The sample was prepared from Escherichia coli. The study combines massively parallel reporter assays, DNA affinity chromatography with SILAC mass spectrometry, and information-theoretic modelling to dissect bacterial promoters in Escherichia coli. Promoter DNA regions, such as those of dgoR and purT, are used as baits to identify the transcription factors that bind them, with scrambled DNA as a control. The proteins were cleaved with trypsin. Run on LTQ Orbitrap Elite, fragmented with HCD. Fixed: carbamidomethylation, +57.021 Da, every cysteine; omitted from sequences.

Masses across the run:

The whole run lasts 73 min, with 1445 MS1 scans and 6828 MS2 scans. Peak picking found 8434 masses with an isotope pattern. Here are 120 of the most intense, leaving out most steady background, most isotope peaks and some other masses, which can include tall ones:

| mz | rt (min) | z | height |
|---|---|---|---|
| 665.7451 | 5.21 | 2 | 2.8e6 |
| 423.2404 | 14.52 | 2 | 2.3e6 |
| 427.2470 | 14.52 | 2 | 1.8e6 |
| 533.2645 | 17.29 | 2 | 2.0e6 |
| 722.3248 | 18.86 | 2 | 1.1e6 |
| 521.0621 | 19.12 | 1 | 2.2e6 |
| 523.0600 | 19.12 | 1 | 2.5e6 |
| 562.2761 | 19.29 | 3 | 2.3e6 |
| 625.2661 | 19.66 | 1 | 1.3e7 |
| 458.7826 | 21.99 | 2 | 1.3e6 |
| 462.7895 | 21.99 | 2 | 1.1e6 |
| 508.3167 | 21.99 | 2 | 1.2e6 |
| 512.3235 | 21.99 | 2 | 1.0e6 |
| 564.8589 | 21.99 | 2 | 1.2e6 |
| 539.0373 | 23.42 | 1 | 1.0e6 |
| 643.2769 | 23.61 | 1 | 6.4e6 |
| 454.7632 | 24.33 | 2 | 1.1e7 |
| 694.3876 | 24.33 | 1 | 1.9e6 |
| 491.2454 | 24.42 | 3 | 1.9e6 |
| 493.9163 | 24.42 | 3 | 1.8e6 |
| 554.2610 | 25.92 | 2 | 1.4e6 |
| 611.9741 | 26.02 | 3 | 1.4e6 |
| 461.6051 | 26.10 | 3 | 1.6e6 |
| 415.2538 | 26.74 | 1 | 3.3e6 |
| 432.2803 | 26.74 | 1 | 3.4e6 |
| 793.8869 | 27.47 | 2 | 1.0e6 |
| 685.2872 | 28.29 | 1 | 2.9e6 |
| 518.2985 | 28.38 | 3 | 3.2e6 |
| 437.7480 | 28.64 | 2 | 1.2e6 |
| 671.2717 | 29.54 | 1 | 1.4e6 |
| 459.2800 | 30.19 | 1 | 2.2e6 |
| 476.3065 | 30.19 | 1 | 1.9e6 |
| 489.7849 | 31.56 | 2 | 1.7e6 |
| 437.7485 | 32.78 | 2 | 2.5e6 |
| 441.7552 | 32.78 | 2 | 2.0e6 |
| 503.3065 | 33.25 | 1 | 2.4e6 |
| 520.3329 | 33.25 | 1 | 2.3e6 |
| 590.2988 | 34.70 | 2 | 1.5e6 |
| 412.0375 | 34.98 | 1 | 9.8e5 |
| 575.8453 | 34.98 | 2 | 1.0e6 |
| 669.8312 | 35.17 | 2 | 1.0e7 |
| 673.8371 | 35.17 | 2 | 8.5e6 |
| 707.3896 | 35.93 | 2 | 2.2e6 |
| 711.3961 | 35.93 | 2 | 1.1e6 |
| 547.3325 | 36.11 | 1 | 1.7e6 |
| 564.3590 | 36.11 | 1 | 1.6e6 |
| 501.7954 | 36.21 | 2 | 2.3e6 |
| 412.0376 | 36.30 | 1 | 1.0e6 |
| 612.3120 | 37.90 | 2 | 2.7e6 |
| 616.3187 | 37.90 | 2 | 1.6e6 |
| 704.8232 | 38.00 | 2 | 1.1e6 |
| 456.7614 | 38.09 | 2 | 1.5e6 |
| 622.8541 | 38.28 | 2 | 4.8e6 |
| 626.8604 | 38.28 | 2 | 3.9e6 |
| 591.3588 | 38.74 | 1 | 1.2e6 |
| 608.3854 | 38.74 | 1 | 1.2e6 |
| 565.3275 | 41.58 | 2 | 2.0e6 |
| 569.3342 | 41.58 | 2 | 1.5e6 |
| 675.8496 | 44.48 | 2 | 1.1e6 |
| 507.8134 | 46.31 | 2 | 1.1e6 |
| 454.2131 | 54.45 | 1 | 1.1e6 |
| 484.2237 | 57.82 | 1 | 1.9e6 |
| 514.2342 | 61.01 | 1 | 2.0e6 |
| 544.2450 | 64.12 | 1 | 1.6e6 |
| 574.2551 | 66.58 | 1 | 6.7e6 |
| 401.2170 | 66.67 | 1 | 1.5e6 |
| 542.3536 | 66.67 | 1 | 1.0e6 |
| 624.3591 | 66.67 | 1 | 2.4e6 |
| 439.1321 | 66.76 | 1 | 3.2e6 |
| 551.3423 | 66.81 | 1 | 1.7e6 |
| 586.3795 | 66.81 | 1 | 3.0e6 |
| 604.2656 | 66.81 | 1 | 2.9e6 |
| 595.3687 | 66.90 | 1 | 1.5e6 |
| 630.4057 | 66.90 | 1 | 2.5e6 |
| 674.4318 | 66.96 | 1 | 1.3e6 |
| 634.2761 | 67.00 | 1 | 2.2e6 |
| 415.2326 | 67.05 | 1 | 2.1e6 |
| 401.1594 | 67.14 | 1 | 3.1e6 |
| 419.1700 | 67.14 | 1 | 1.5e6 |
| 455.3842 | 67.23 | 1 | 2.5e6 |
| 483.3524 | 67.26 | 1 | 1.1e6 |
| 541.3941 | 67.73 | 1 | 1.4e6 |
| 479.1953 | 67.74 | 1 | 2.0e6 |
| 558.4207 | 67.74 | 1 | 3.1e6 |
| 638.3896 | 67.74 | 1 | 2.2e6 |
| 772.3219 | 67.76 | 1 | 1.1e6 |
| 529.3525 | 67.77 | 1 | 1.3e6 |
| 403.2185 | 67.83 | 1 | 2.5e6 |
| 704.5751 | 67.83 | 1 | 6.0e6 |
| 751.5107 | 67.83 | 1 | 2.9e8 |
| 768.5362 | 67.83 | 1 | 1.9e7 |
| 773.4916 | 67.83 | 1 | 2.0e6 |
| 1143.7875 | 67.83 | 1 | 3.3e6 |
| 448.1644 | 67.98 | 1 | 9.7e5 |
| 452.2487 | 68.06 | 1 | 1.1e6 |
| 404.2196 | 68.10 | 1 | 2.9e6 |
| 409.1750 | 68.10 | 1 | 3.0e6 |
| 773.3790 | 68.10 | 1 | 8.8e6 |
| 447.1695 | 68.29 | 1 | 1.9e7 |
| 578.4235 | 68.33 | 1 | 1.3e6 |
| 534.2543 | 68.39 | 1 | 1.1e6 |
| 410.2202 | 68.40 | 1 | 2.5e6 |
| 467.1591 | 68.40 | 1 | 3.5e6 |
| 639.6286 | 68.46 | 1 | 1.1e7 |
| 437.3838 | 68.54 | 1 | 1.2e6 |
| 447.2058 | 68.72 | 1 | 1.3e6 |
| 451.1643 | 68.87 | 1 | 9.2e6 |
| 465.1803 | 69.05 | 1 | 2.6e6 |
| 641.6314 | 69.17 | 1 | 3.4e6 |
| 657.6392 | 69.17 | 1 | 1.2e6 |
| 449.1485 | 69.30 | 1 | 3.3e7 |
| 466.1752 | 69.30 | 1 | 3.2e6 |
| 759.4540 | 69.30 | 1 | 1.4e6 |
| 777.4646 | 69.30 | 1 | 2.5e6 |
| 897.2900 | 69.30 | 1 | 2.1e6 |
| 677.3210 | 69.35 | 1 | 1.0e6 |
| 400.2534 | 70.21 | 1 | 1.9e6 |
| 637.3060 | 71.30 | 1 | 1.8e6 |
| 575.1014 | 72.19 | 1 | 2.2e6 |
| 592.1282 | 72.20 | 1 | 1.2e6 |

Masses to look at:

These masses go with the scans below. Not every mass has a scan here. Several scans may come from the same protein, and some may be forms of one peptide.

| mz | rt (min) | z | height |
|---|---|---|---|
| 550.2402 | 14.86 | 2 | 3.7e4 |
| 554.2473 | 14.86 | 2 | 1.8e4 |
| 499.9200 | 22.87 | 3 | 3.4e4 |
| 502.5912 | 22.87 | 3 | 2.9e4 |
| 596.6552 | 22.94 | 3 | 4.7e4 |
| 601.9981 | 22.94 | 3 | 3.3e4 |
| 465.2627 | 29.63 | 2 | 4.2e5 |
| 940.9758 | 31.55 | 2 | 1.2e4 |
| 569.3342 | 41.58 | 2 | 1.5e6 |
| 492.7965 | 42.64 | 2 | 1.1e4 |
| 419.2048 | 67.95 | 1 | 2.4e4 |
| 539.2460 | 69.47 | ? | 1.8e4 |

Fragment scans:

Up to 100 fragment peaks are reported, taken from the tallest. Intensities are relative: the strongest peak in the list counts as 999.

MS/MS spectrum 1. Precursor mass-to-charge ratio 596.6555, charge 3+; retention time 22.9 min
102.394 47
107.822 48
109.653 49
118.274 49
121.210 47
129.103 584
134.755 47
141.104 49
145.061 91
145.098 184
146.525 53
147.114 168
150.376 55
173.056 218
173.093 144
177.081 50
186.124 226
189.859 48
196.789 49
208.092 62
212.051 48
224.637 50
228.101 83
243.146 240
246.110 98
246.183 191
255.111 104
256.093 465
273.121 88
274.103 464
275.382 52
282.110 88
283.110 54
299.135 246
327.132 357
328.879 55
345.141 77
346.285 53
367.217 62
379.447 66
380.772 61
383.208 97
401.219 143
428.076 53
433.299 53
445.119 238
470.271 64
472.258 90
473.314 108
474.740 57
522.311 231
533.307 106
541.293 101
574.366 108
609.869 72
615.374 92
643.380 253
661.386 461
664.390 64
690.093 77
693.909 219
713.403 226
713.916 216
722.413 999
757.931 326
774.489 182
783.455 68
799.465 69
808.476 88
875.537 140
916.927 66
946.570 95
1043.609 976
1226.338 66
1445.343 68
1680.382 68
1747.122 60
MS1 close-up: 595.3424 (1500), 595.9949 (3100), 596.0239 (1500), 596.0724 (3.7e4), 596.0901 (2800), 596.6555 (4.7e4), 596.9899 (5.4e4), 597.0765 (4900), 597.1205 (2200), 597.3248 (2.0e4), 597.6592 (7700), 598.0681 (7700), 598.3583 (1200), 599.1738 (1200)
Interpreted peaks: 129.103 (y1-H2O); 145.061 (a2); 145.098 (internal-TA-CO); 147.114 (y1); 173.056 (b2); 173.093 (internal-TA); 186.124 (internal-GK); 243.146 (internal-GGK); 246.110 (a3); 246.183 (y2); 256.093 (b3-H2O); 273.121 (internal-GTGG); 274.103 (b3); 327.132 (b4-H2O); 345.141 (b4); 470.271 (internal-PATLS); 473.314 (y5); 522.311 (y11^2); 574.366 (y6); 643.380 (y14^2); 661.386 (y7); 693.909 (y15^2); 713.403 (y16-H2O^2); 713.916 (y16-NH3^2); 722.413 (y16^2); 757.931 (y17^2); 774.489 (y8); 799.465 (y18-H2O^2); 808.476 (y18^2); 875.537 (y9); 946.570 (y10); 1043.609 (y11)
Sequence: GDTAGTGGKPATLSTGAVVK
Confidence in the match: secure, 99%

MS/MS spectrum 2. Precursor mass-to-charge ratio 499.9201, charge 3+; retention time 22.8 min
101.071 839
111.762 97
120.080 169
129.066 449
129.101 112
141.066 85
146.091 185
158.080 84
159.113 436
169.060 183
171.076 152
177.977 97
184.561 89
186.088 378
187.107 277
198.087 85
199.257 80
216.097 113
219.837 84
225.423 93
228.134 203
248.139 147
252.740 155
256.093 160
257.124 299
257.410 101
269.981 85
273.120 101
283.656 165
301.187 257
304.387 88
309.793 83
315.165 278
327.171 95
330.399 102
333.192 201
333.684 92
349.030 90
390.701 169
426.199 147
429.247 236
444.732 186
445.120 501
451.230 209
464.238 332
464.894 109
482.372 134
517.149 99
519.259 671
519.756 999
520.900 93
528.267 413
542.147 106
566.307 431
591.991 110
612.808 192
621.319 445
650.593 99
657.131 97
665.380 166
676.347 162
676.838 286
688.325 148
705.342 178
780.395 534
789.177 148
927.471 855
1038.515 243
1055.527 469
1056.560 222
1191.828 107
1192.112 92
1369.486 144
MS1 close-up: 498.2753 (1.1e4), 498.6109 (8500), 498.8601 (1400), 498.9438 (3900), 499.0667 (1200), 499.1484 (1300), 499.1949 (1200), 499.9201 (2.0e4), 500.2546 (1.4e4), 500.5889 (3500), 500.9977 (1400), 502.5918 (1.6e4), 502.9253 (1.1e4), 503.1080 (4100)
Interpreted peaks: 101.071 (a2); 120.080 (immonium F); 129.066 (b2); 129.101 (y1-H2O); 159.113 (internal-SV-CO); 186.088 (internal-GQ); 187.107 (internal-SV); 198.087 (internal-QS-H2O); 216.097 (internal-QS); 228.134 (internal-VQ); 257.124 (b3); 273.120 (internal-GQS); 283.656 (y5^2); 301.187 (y3); 315.165 (internal-QSV); 333.192 (y6^2); 390.701 (y7^2); 426.199 (b5-NH3); 429.247 (y4); 464.238 (y8^2); 519.259 (y9-H2O^2); 519.756 (y9-NH3^2); 528.267 (y9^2); 566.307 (y5); 612.808 (y11-NH3^2); 621.319 (y11^2); 665.380 (y6); 676.838 (y12-NH3^2); 705.342 (y13-NH3^2); 780.395 (y7); 927.471 (y8); 1038.515 (y9-NH3); 1055.527 (y9)
Sequence: AGQSVQFDVHQGPK
Confidence in the match: secure, 99%

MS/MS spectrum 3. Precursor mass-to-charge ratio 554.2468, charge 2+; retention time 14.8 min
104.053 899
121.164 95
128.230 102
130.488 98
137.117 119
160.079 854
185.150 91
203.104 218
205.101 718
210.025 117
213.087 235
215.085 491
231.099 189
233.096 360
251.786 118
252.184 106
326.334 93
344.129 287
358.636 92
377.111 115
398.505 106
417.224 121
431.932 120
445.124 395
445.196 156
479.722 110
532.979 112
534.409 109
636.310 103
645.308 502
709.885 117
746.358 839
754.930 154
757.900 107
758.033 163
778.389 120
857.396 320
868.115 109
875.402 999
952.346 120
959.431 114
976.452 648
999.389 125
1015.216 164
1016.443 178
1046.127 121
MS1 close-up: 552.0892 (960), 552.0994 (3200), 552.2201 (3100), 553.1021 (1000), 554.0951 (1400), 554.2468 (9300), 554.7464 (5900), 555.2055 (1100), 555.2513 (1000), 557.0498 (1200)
Interpreted peaks: 104.053 (immonium M); 137.117 (y1-H2O); 203.104 (internal-TE-CO); 205.101 (a2); 213.087 (internal-TE-H2O); 215.085 (b2-H2O); 231.099 (internal-TE); 233.096 (b2); 344.129 (b3-H2O); 417.224 (y3); 479.722 (y9-H2O^2); 645.308 (y6); 746.358 (y7); 857.396 (y8-H2O); 875.402 (y8); 959.431 (y9-NH3); 976.452 (y9)
Sequence: MTETGGNFDK[Label:13C(6)15N(2)]
Confidence in the match: secure, 99%

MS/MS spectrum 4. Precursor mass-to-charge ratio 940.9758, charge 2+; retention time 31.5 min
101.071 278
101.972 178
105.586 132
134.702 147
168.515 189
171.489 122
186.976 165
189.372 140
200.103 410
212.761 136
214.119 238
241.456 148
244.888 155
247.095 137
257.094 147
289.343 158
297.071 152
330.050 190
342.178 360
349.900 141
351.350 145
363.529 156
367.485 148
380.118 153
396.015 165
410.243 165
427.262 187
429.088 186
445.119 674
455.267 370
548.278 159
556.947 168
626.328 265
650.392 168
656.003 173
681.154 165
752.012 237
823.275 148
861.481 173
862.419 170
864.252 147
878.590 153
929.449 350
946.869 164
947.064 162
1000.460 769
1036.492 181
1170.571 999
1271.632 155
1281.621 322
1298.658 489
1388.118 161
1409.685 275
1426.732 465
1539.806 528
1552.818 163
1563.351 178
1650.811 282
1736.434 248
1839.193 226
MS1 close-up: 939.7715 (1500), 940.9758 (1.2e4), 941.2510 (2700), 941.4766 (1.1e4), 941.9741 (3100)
Interpreted peaks: 101.071 (immonium Q); 200.103 (internal-AQ); 214.119 (b3); 342.178 (b4); 455.267 (b5); 548.278 (y10-H2O^2); 626.328 (y5); 929.449 (y8); 1000.460 (y9); 1170.571 (y11); 1281.621 (y12-NH3); 1298.658 (y12); 1409.685 (y13-NH3); 1426.732 (y13); 1539.806 (y14); 1650.811 (y15-NH3)
Sequence: AAAQLQQGLADTSDENLK[Label:13C(6)15N(2)]
Confidence in the match: probable, 90%

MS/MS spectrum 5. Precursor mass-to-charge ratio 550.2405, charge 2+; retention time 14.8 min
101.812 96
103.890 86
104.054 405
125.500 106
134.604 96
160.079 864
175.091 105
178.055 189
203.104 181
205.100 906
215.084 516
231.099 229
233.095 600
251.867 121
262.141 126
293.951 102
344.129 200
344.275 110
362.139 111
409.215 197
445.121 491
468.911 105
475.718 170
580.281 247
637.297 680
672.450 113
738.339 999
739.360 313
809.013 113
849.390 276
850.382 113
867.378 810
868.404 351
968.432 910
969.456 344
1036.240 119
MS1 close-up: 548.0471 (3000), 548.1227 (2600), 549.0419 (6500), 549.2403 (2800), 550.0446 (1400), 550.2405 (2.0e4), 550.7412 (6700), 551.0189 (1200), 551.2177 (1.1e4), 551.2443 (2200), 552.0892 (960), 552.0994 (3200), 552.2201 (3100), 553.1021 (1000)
Relative to scan 3, the neutral mass is about 8.01 Da lighter. Shared peaks include that scan's b2. Moved by the same mass: scan 3's y3 to 409.215, y6 to 637.297, y7 to 738.339, y8 to 867.378, y9 to 968.432.
Interpreted peaks: 104.054 (immonium M); 203.104 (internal-TE-CO); 205.100 (a2); 215.084 (b2-H2O); 231.099 (internal-TE); 233.095 (b2); 262.141 (y2); 344.129 (b3-H2O); 362.139 (b3); 409.215 (y3); 475.718 (y9-H2O^2); 580.281 (y5); 637.297 (y6); 738.339 (y7); 849.390 (y8-H2O); 850.382 (y8-NH3); 867.378 (y8); 968.432 (y9)
Sequence: MTETGGNFDK
Confidence in the match: secure, 99%

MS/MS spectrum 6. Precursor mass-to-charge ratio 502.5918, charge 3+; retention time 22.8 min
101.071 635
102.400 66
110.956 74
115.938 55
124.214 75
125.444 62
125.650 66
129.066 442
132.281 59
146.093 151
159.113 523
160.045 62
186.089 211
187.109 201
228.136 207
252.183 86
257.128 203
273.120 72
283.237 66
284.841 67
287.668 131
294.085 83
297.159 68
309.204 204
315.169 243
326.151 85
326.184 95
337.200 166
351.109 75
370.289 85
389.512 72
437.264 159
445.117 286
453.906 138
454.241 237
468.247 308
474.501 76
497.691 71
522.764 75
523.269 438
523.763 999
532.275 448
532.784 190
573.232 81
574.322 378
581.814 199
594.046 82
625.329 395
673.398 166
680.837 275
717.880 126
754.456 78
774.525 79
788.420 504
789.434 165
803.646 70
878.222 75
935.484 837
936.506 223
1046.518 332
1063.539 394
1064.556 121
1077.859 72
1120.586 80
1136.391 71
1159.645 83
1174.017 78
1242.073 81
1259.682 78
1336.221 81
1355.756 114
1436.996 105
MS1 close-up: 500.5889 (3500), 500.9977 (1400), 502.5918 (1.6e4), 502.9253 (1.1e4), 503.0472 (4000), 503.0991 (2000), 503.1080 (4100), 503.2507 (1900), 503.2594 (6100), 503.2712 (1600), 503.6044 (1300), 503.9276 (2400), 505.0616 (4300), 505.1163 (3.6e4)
Relative to scan 2, this peptide measures about 8.02 Da heavier. The peaks in common include scan 2's b2 and b3. Shifted by that mass, divided by the ion's charge: scan 2's y3 to 309.204, y4 to 437.264, y5 to 574.322, y5^2 to 287.668, y6 to 673.398.
Interpreted peaks: 101.071 (a2); 129.066 (b2); 159.113 (internal-SV-CO); 186.089 (internal-GQ); 187.109 (internal-SV); 228.136 (internal-VQ); 252.183 (y2); 257.128 (b3); 273.120 (internal-GQS); 287.668 (y5^2); 297.159 (internal-QSV-H2O); 309.204 (y3); 315.169 (internal-QSV); 326.151 (b4-H2O); 337.200 (y6^2); 437.264 (y4); 468.247 (y8^2); 523.269 (y9-H2O^2); 523.763 (y9-NH3^2); 532.275 (y9^2); 532.784 (y9^2 13C); 574.322 (y5); 581.814 (y10^2); 625.329 (y11^2); 673.398 (y6); 680.837 (y12-NH3^2); 717.880 (y13^2); 788.420 (y7); 789.434 (y7 13C); 935.484 (y8); 1046.518 (y9-NH3); 1063.539 (y9); 1064.556 (y9 13C)
Sequence: AGQSVQFDVHQGPK[Label:13C(6)15N(2)]
Confidence in the match: secure, 99%

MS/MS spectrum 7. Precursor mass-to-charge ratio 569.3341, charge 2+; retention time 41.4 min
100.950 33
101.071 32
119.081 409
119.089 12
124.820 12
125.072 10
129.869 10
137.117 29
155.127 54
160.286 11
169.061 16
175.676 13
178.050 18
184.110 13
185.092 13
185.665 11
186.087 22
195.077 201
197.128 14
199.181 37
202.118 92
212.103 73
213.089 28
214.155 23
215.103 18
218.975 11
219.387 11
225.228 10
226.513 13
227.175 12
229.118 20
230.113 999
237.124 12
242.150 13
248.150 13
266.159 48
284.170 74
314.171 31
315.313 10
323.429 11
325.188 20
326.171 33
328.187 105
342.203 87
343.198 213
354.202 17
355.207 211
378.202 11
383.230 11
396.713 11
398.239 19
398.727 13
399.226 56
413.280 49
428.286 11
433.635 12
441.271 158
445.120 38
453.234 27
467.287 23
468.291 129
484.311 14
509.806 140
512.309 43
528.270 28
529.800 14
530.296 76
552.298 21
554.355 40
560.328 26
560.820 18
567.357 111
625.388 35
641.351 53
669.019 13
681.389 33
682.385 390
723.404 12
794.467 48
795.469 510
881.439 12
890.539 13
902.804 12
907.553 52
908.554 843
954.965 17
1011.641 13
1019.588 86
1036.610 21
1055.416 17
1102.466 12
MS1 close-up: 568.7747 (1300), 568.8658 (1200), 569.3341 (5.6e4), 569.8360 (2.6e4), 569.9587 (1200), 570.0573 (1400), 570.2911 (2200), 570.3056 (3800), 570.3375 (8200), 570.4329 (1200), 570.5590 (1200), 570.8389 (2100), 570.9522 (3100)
Interpreted peaks: 101.071 (immonium Q); 137.117 (y1-H2O); 155.127 (y1); 199.181 (internal-LI-CO); 202.118 (a2); 212.103 (b2-H2O); 213.089 (b2-NH3); 214.155 (internal-QL-CO); 215.103 (internal-DV); 227.175 (internal-LI); 229.118 (internal-ID); 230.113 (b2); 242.150 (internal-QL); 266.159 (y2-H2O); 284.170 (y2); 314.171 (internal-IAE); 325.188 (b3-H2O); 326.171 (b3-NH3); 328.187 (internal-IDV); 342.203 (internal-LID); 343.198 (b3); 355.207 (y3); 398.239 (y7^2); 399.226 (internal-DVIA); 441.271 (internal-LIDV); 468.291 (y4); 509.806 (y9-H2O^2); 560.328 (precursor-H2O^2); 560.820 (precursor-NH3^2); 567.357 (y5); 682.385 (y6); 795.469 (y7); 890.539 (y8-H2O); 908.554 (y8); 1019.588 (y9-NH3); 1036.610 (y9)
Sequence: TQLIDVIAEK[Label:13C(6)15N(2)]
Confidence in the match: secure, 99%

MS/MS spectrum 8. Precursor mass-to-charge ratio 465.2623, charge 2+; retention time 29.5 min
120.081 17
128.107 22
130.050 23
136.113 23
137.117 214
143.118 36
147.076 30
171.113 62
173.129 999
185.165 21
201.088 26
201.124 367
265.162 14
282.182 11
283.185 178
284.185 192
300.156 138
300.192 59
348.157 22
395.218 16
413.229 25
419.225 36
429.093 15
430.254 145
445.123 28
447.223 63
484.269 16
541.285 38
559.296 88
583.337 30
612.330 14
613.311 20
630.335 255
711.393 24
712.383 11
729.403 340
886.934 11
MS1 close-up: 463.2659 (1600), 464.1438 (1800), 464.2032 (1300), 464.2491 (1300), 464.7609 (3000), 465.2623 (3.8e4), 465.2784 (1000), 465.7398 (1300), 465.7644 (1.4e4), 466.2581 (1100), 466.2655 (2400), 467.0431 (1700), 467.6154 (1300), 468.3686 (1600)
Interpreted peaks: 120.081 (immonium F); 130.050 (y1-NH3); 143.118 (internal-VA-CO); 147.076 (y1); 171.113 (internal-VA); 173.129 (a2); 201.088 (internal-AE); 201.124 (b2); 282.182 (b3-H2O); 283.185 (y2); 284.185 (internal-FK[Label:13C(6)15N(2)]); 300.156 (internal-VAE); 300.192 (b3); 348.157 (internal-AEF); 413.229 (y3-NH3); 430.254 (y3); 447.223 (internal-VAEF); 484.269 (internal-AEFK[Label:13C(6)15N(2)]); 541.285 (y4-H2O); 559.296 (y4); 613.311 (y5-NH3); 630.335 (y5); 711.393 (y6-H2O); 729.403 (y6)
Sequence: SIVAEFK[Label:13C(6)15N(2)]Q
Confidence in the match: secure, 99%

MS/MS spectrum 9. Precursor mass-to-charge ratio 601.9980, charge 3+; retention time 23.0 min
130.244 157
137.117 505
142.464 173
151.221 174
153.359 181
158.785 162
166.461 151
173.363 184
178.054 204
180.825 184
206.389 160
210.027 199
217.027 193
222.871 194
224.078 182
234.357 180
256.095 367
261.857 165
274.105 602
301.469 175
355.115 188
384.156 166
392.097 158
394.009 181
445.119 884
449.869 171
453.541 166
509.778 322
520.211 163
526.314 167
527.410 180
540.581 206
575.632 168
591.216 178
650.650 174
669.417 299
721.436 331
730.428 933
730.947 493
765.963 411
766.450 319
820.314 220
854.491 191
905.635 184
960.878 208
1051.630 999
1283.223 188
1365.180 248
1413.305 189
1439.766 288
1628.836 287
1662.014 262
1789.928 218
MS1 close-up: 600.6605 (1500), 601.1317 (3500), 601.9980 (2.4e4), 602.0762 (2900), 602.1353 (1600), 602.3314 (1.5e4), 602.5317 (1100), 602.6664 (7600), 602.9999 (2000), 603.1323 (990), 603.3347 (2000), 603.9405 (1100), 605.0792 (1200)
Against scan 1, this peptide measures about 16.03 Da heavier. Shared peaks include scan 1's b3. Moved by the same mass, divided by the ion's charge: that scan's y16^2 to 730.428, y17^2 to 765.963.
Interpreted peaks: 137.117 (y1-H2O); 256.095 (b3-H2O); 274.105 (b3); 384.156 (b5-H2O); 526.314 (y11^2); 669.417 (y7); 721.436 (y16-H2O^2); 730.428 (y16^2); 765.963 (y17^2); 1051.630 (y11)
Sequence: GDTAGTGGK[Label:13C(6)15N(2)]PATLSTGAVVK[Label:13C(6)15N(2)]
Confidence in the match: uncertain, 60%

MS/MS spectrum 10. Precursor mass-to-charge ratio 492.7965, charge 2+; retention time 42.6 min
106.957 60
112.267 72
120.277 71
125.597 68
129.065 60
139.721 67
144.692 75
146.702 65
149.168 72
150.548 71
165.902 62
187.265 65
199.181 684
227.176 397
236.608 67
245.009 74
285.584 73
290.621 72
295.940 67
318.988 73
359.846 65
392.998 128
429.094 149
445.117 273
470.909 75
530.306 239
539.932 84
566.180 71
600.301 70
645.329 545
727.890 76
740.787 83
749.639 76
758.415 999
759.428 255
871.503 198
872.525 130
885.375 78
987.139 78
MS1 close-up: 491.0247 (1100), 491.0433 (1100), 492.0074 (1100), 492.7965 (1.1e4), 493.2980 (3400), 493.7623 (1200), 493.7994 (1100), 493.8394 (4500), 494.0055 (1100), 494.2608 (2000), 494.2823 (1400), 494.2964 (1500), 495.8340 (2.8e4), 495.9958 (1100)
Interpreted peaks: 199.181 (a2); 227.176 (b2); 530.306 (y5); 645.329 (y6); 758.415 (y7); 759.428 (y7 13C); 871.503 (y8)
Sequence: LLLDALRNG
Confidence in the match: secure, 99%

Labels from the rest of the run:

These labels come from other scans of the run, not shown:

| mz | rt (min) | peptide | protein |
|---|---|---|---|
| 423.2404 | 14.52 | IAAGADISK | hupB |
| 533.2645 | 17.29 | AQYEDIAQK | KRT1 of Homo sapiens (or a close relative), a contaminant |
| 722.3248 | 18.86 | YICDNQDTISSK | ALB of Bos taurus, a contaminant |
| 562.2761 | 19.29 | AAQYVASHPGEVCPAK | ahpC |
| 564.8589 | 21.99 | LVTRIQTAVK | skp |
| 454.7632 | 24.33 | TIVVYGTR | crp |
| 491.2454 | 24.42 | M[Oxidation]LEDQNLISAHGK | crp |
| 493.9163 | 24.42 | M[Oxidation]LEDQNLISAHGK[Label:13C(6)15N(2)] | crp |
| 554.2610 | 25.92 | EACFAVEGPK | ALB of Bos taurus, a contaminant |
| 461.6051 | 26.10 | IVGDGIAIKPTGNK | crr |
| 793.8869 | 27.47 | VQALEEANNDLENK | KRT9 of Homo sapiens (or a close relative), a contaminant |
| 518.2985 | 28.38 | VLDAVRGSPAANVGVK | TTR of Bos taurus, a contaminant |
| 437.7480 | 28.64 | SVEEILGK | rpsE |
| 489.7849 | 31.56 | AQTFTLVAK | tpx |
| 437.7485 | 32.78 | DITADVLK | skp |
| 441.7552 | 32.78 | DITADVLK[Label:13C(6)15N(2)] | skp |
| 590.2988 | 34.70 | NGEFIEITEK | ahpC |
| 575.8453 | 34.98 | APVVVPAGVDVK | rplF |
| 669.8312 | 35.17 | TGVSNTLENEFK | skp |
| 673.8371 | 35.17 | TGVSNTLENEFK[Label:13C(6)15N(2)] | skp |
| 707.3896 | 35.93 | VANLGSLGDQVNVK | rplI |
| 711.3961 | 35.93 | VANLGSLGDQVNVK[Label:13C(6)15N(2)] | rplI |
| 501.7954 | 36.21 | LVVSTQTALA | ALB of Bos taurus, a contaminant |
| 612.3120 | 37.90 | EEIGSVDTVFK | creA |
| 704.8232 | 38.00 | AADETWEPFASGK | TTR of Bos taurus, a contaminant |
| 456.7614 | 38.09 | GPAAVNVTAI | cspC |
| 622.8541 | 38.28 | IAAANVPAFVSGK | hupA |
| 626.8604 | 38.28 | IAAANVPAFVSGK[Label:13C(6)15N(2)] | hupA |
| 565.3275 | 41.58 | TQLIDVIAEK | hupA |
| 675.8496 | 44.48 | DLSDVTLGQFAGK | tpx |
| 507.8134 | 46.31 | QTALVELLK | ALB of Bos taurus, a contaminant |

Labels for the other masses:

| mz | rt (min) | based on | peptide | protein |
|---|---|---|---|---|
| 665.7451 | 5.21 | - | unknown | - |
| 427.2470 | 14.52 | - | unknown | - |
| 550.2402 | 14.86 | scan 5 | MTETGGNFDK | fabA |
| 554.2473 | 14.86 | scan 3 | MTETGGNFDK[Label:13C(6)15N(2)] | fabA |
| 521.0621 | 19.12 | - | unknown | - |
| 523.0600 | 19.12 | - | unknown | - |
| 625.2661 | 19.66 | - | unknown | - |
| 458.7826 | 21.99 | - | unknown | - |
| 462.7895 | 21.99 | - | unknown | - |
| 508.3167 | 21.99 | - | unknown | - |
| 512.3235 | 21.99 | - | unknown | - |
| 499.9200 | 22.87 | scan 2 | AGQSVQFDVHQGPK | cspD |
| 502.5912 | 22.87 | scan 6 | AGQSVQFDVHQGPK[Label:13C(6)15N(2)] | cspD |
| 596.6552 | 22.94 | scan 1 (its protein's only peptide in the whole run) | GDTAGTGGKPATLSTGAVVK | efp (rests on one peptide) |
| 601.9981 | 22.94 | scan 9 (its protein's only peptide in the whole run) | GDTAGTGGK[Label:13C(6)15N(2)]PATLSTGAVVK[Label:13C(6)15N(2)] (uncertain) | efp, if the peptide is right (rests on one peptide) |
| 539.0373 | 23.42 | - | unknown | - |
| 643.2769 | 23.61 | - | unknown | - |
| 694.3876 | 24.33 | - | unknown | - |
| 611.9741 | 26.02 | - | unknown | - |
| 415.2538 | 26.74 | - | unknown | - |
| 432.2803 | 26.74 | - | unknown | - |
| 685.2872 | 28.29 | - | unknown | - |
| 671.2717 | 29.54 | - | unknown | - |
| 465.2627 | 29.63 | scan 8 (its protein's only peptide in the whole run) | SIVAEFK[Label:13C(6)15N(2)]Q | ybgC (rests on one peptide) |
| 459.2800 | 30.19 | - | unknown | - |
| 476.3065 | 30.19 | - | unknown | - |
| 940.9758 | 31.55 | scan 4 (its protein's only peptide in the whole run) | AAAQLQQGLADTSDENLK[Label:13C(6)15N(2)] | yfgM (rests on one peptide) |
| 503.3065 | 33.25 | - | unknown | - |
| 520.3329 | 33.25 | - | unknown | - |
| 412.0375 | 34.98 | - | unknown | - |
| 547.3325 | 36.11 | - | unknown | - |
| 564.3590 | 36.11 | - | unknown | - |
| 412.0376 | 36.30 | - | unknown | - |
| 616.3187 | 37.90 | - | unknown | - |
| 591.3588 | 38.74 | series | probably an ethoxylated polymer, one of a series 44.026 Da apart in neutral mass | - |
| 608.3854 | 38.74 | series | probably an ethoxylated polymer, one of a series 44.026 Da apart in neutral mass | - |
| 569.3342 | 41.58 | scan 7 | TQLIDVIAEK[Label:13C(6)15N(2)] | hupA |
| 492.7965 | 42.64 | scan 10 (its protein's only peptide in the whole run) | LLLDALRNG | rdgB (rests on one peptide) |
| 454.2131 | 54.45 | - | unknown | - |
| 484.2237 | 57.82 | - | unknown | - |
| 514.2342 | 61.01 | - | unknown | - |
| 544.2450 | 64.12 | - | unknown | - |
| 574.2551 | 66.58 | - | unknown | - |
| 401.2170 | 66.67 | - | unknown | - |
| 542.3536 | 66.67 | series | probably an ethoxylated polymer, one of a series 44.026 Da apart in neutral mass | - |
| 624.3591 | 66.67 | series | probably an ethoxylated polymer, one of a series 44.026 Da apart in neutral mass | - |
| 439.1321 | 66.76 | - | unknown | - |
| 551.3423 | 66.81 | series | probably an ethoxylated polymer, one of a series 44.026 Da apart in neutral mass | - |
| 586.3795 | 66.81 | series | probably an ethoxylated polymer, one of a series 44.026 Da apart in neutral mass | - |
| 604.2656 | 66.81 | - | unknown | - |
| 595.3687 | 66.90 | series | probably an ethoxylated polymer, one of a series 44.026 Da apart in neutral mass | - |
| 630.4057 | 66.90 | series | probably an ethoxylated polymer, one of a series 44.026 Da apart in neutral mass | - |
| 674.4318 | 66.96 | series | probably an ethoxylated polymer, one of a series 44.026 Da apart in neutral mass | - |
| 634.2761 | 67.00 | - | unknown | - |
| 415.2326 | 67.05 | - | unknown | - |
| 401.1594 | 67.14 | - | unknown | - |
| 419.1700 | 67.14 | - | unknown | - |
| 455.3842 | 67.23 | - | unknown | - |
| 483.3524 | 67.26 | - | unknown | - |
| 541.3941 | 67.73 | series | probably an ethoxylated polymer, one of a series 44.026 Da apart in neutral mass | - |
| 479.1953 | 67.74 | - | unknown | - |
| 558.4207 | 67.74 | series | probably an ethoxylated polymer, one of a series 44.026 Da apart in neutral mass | - |
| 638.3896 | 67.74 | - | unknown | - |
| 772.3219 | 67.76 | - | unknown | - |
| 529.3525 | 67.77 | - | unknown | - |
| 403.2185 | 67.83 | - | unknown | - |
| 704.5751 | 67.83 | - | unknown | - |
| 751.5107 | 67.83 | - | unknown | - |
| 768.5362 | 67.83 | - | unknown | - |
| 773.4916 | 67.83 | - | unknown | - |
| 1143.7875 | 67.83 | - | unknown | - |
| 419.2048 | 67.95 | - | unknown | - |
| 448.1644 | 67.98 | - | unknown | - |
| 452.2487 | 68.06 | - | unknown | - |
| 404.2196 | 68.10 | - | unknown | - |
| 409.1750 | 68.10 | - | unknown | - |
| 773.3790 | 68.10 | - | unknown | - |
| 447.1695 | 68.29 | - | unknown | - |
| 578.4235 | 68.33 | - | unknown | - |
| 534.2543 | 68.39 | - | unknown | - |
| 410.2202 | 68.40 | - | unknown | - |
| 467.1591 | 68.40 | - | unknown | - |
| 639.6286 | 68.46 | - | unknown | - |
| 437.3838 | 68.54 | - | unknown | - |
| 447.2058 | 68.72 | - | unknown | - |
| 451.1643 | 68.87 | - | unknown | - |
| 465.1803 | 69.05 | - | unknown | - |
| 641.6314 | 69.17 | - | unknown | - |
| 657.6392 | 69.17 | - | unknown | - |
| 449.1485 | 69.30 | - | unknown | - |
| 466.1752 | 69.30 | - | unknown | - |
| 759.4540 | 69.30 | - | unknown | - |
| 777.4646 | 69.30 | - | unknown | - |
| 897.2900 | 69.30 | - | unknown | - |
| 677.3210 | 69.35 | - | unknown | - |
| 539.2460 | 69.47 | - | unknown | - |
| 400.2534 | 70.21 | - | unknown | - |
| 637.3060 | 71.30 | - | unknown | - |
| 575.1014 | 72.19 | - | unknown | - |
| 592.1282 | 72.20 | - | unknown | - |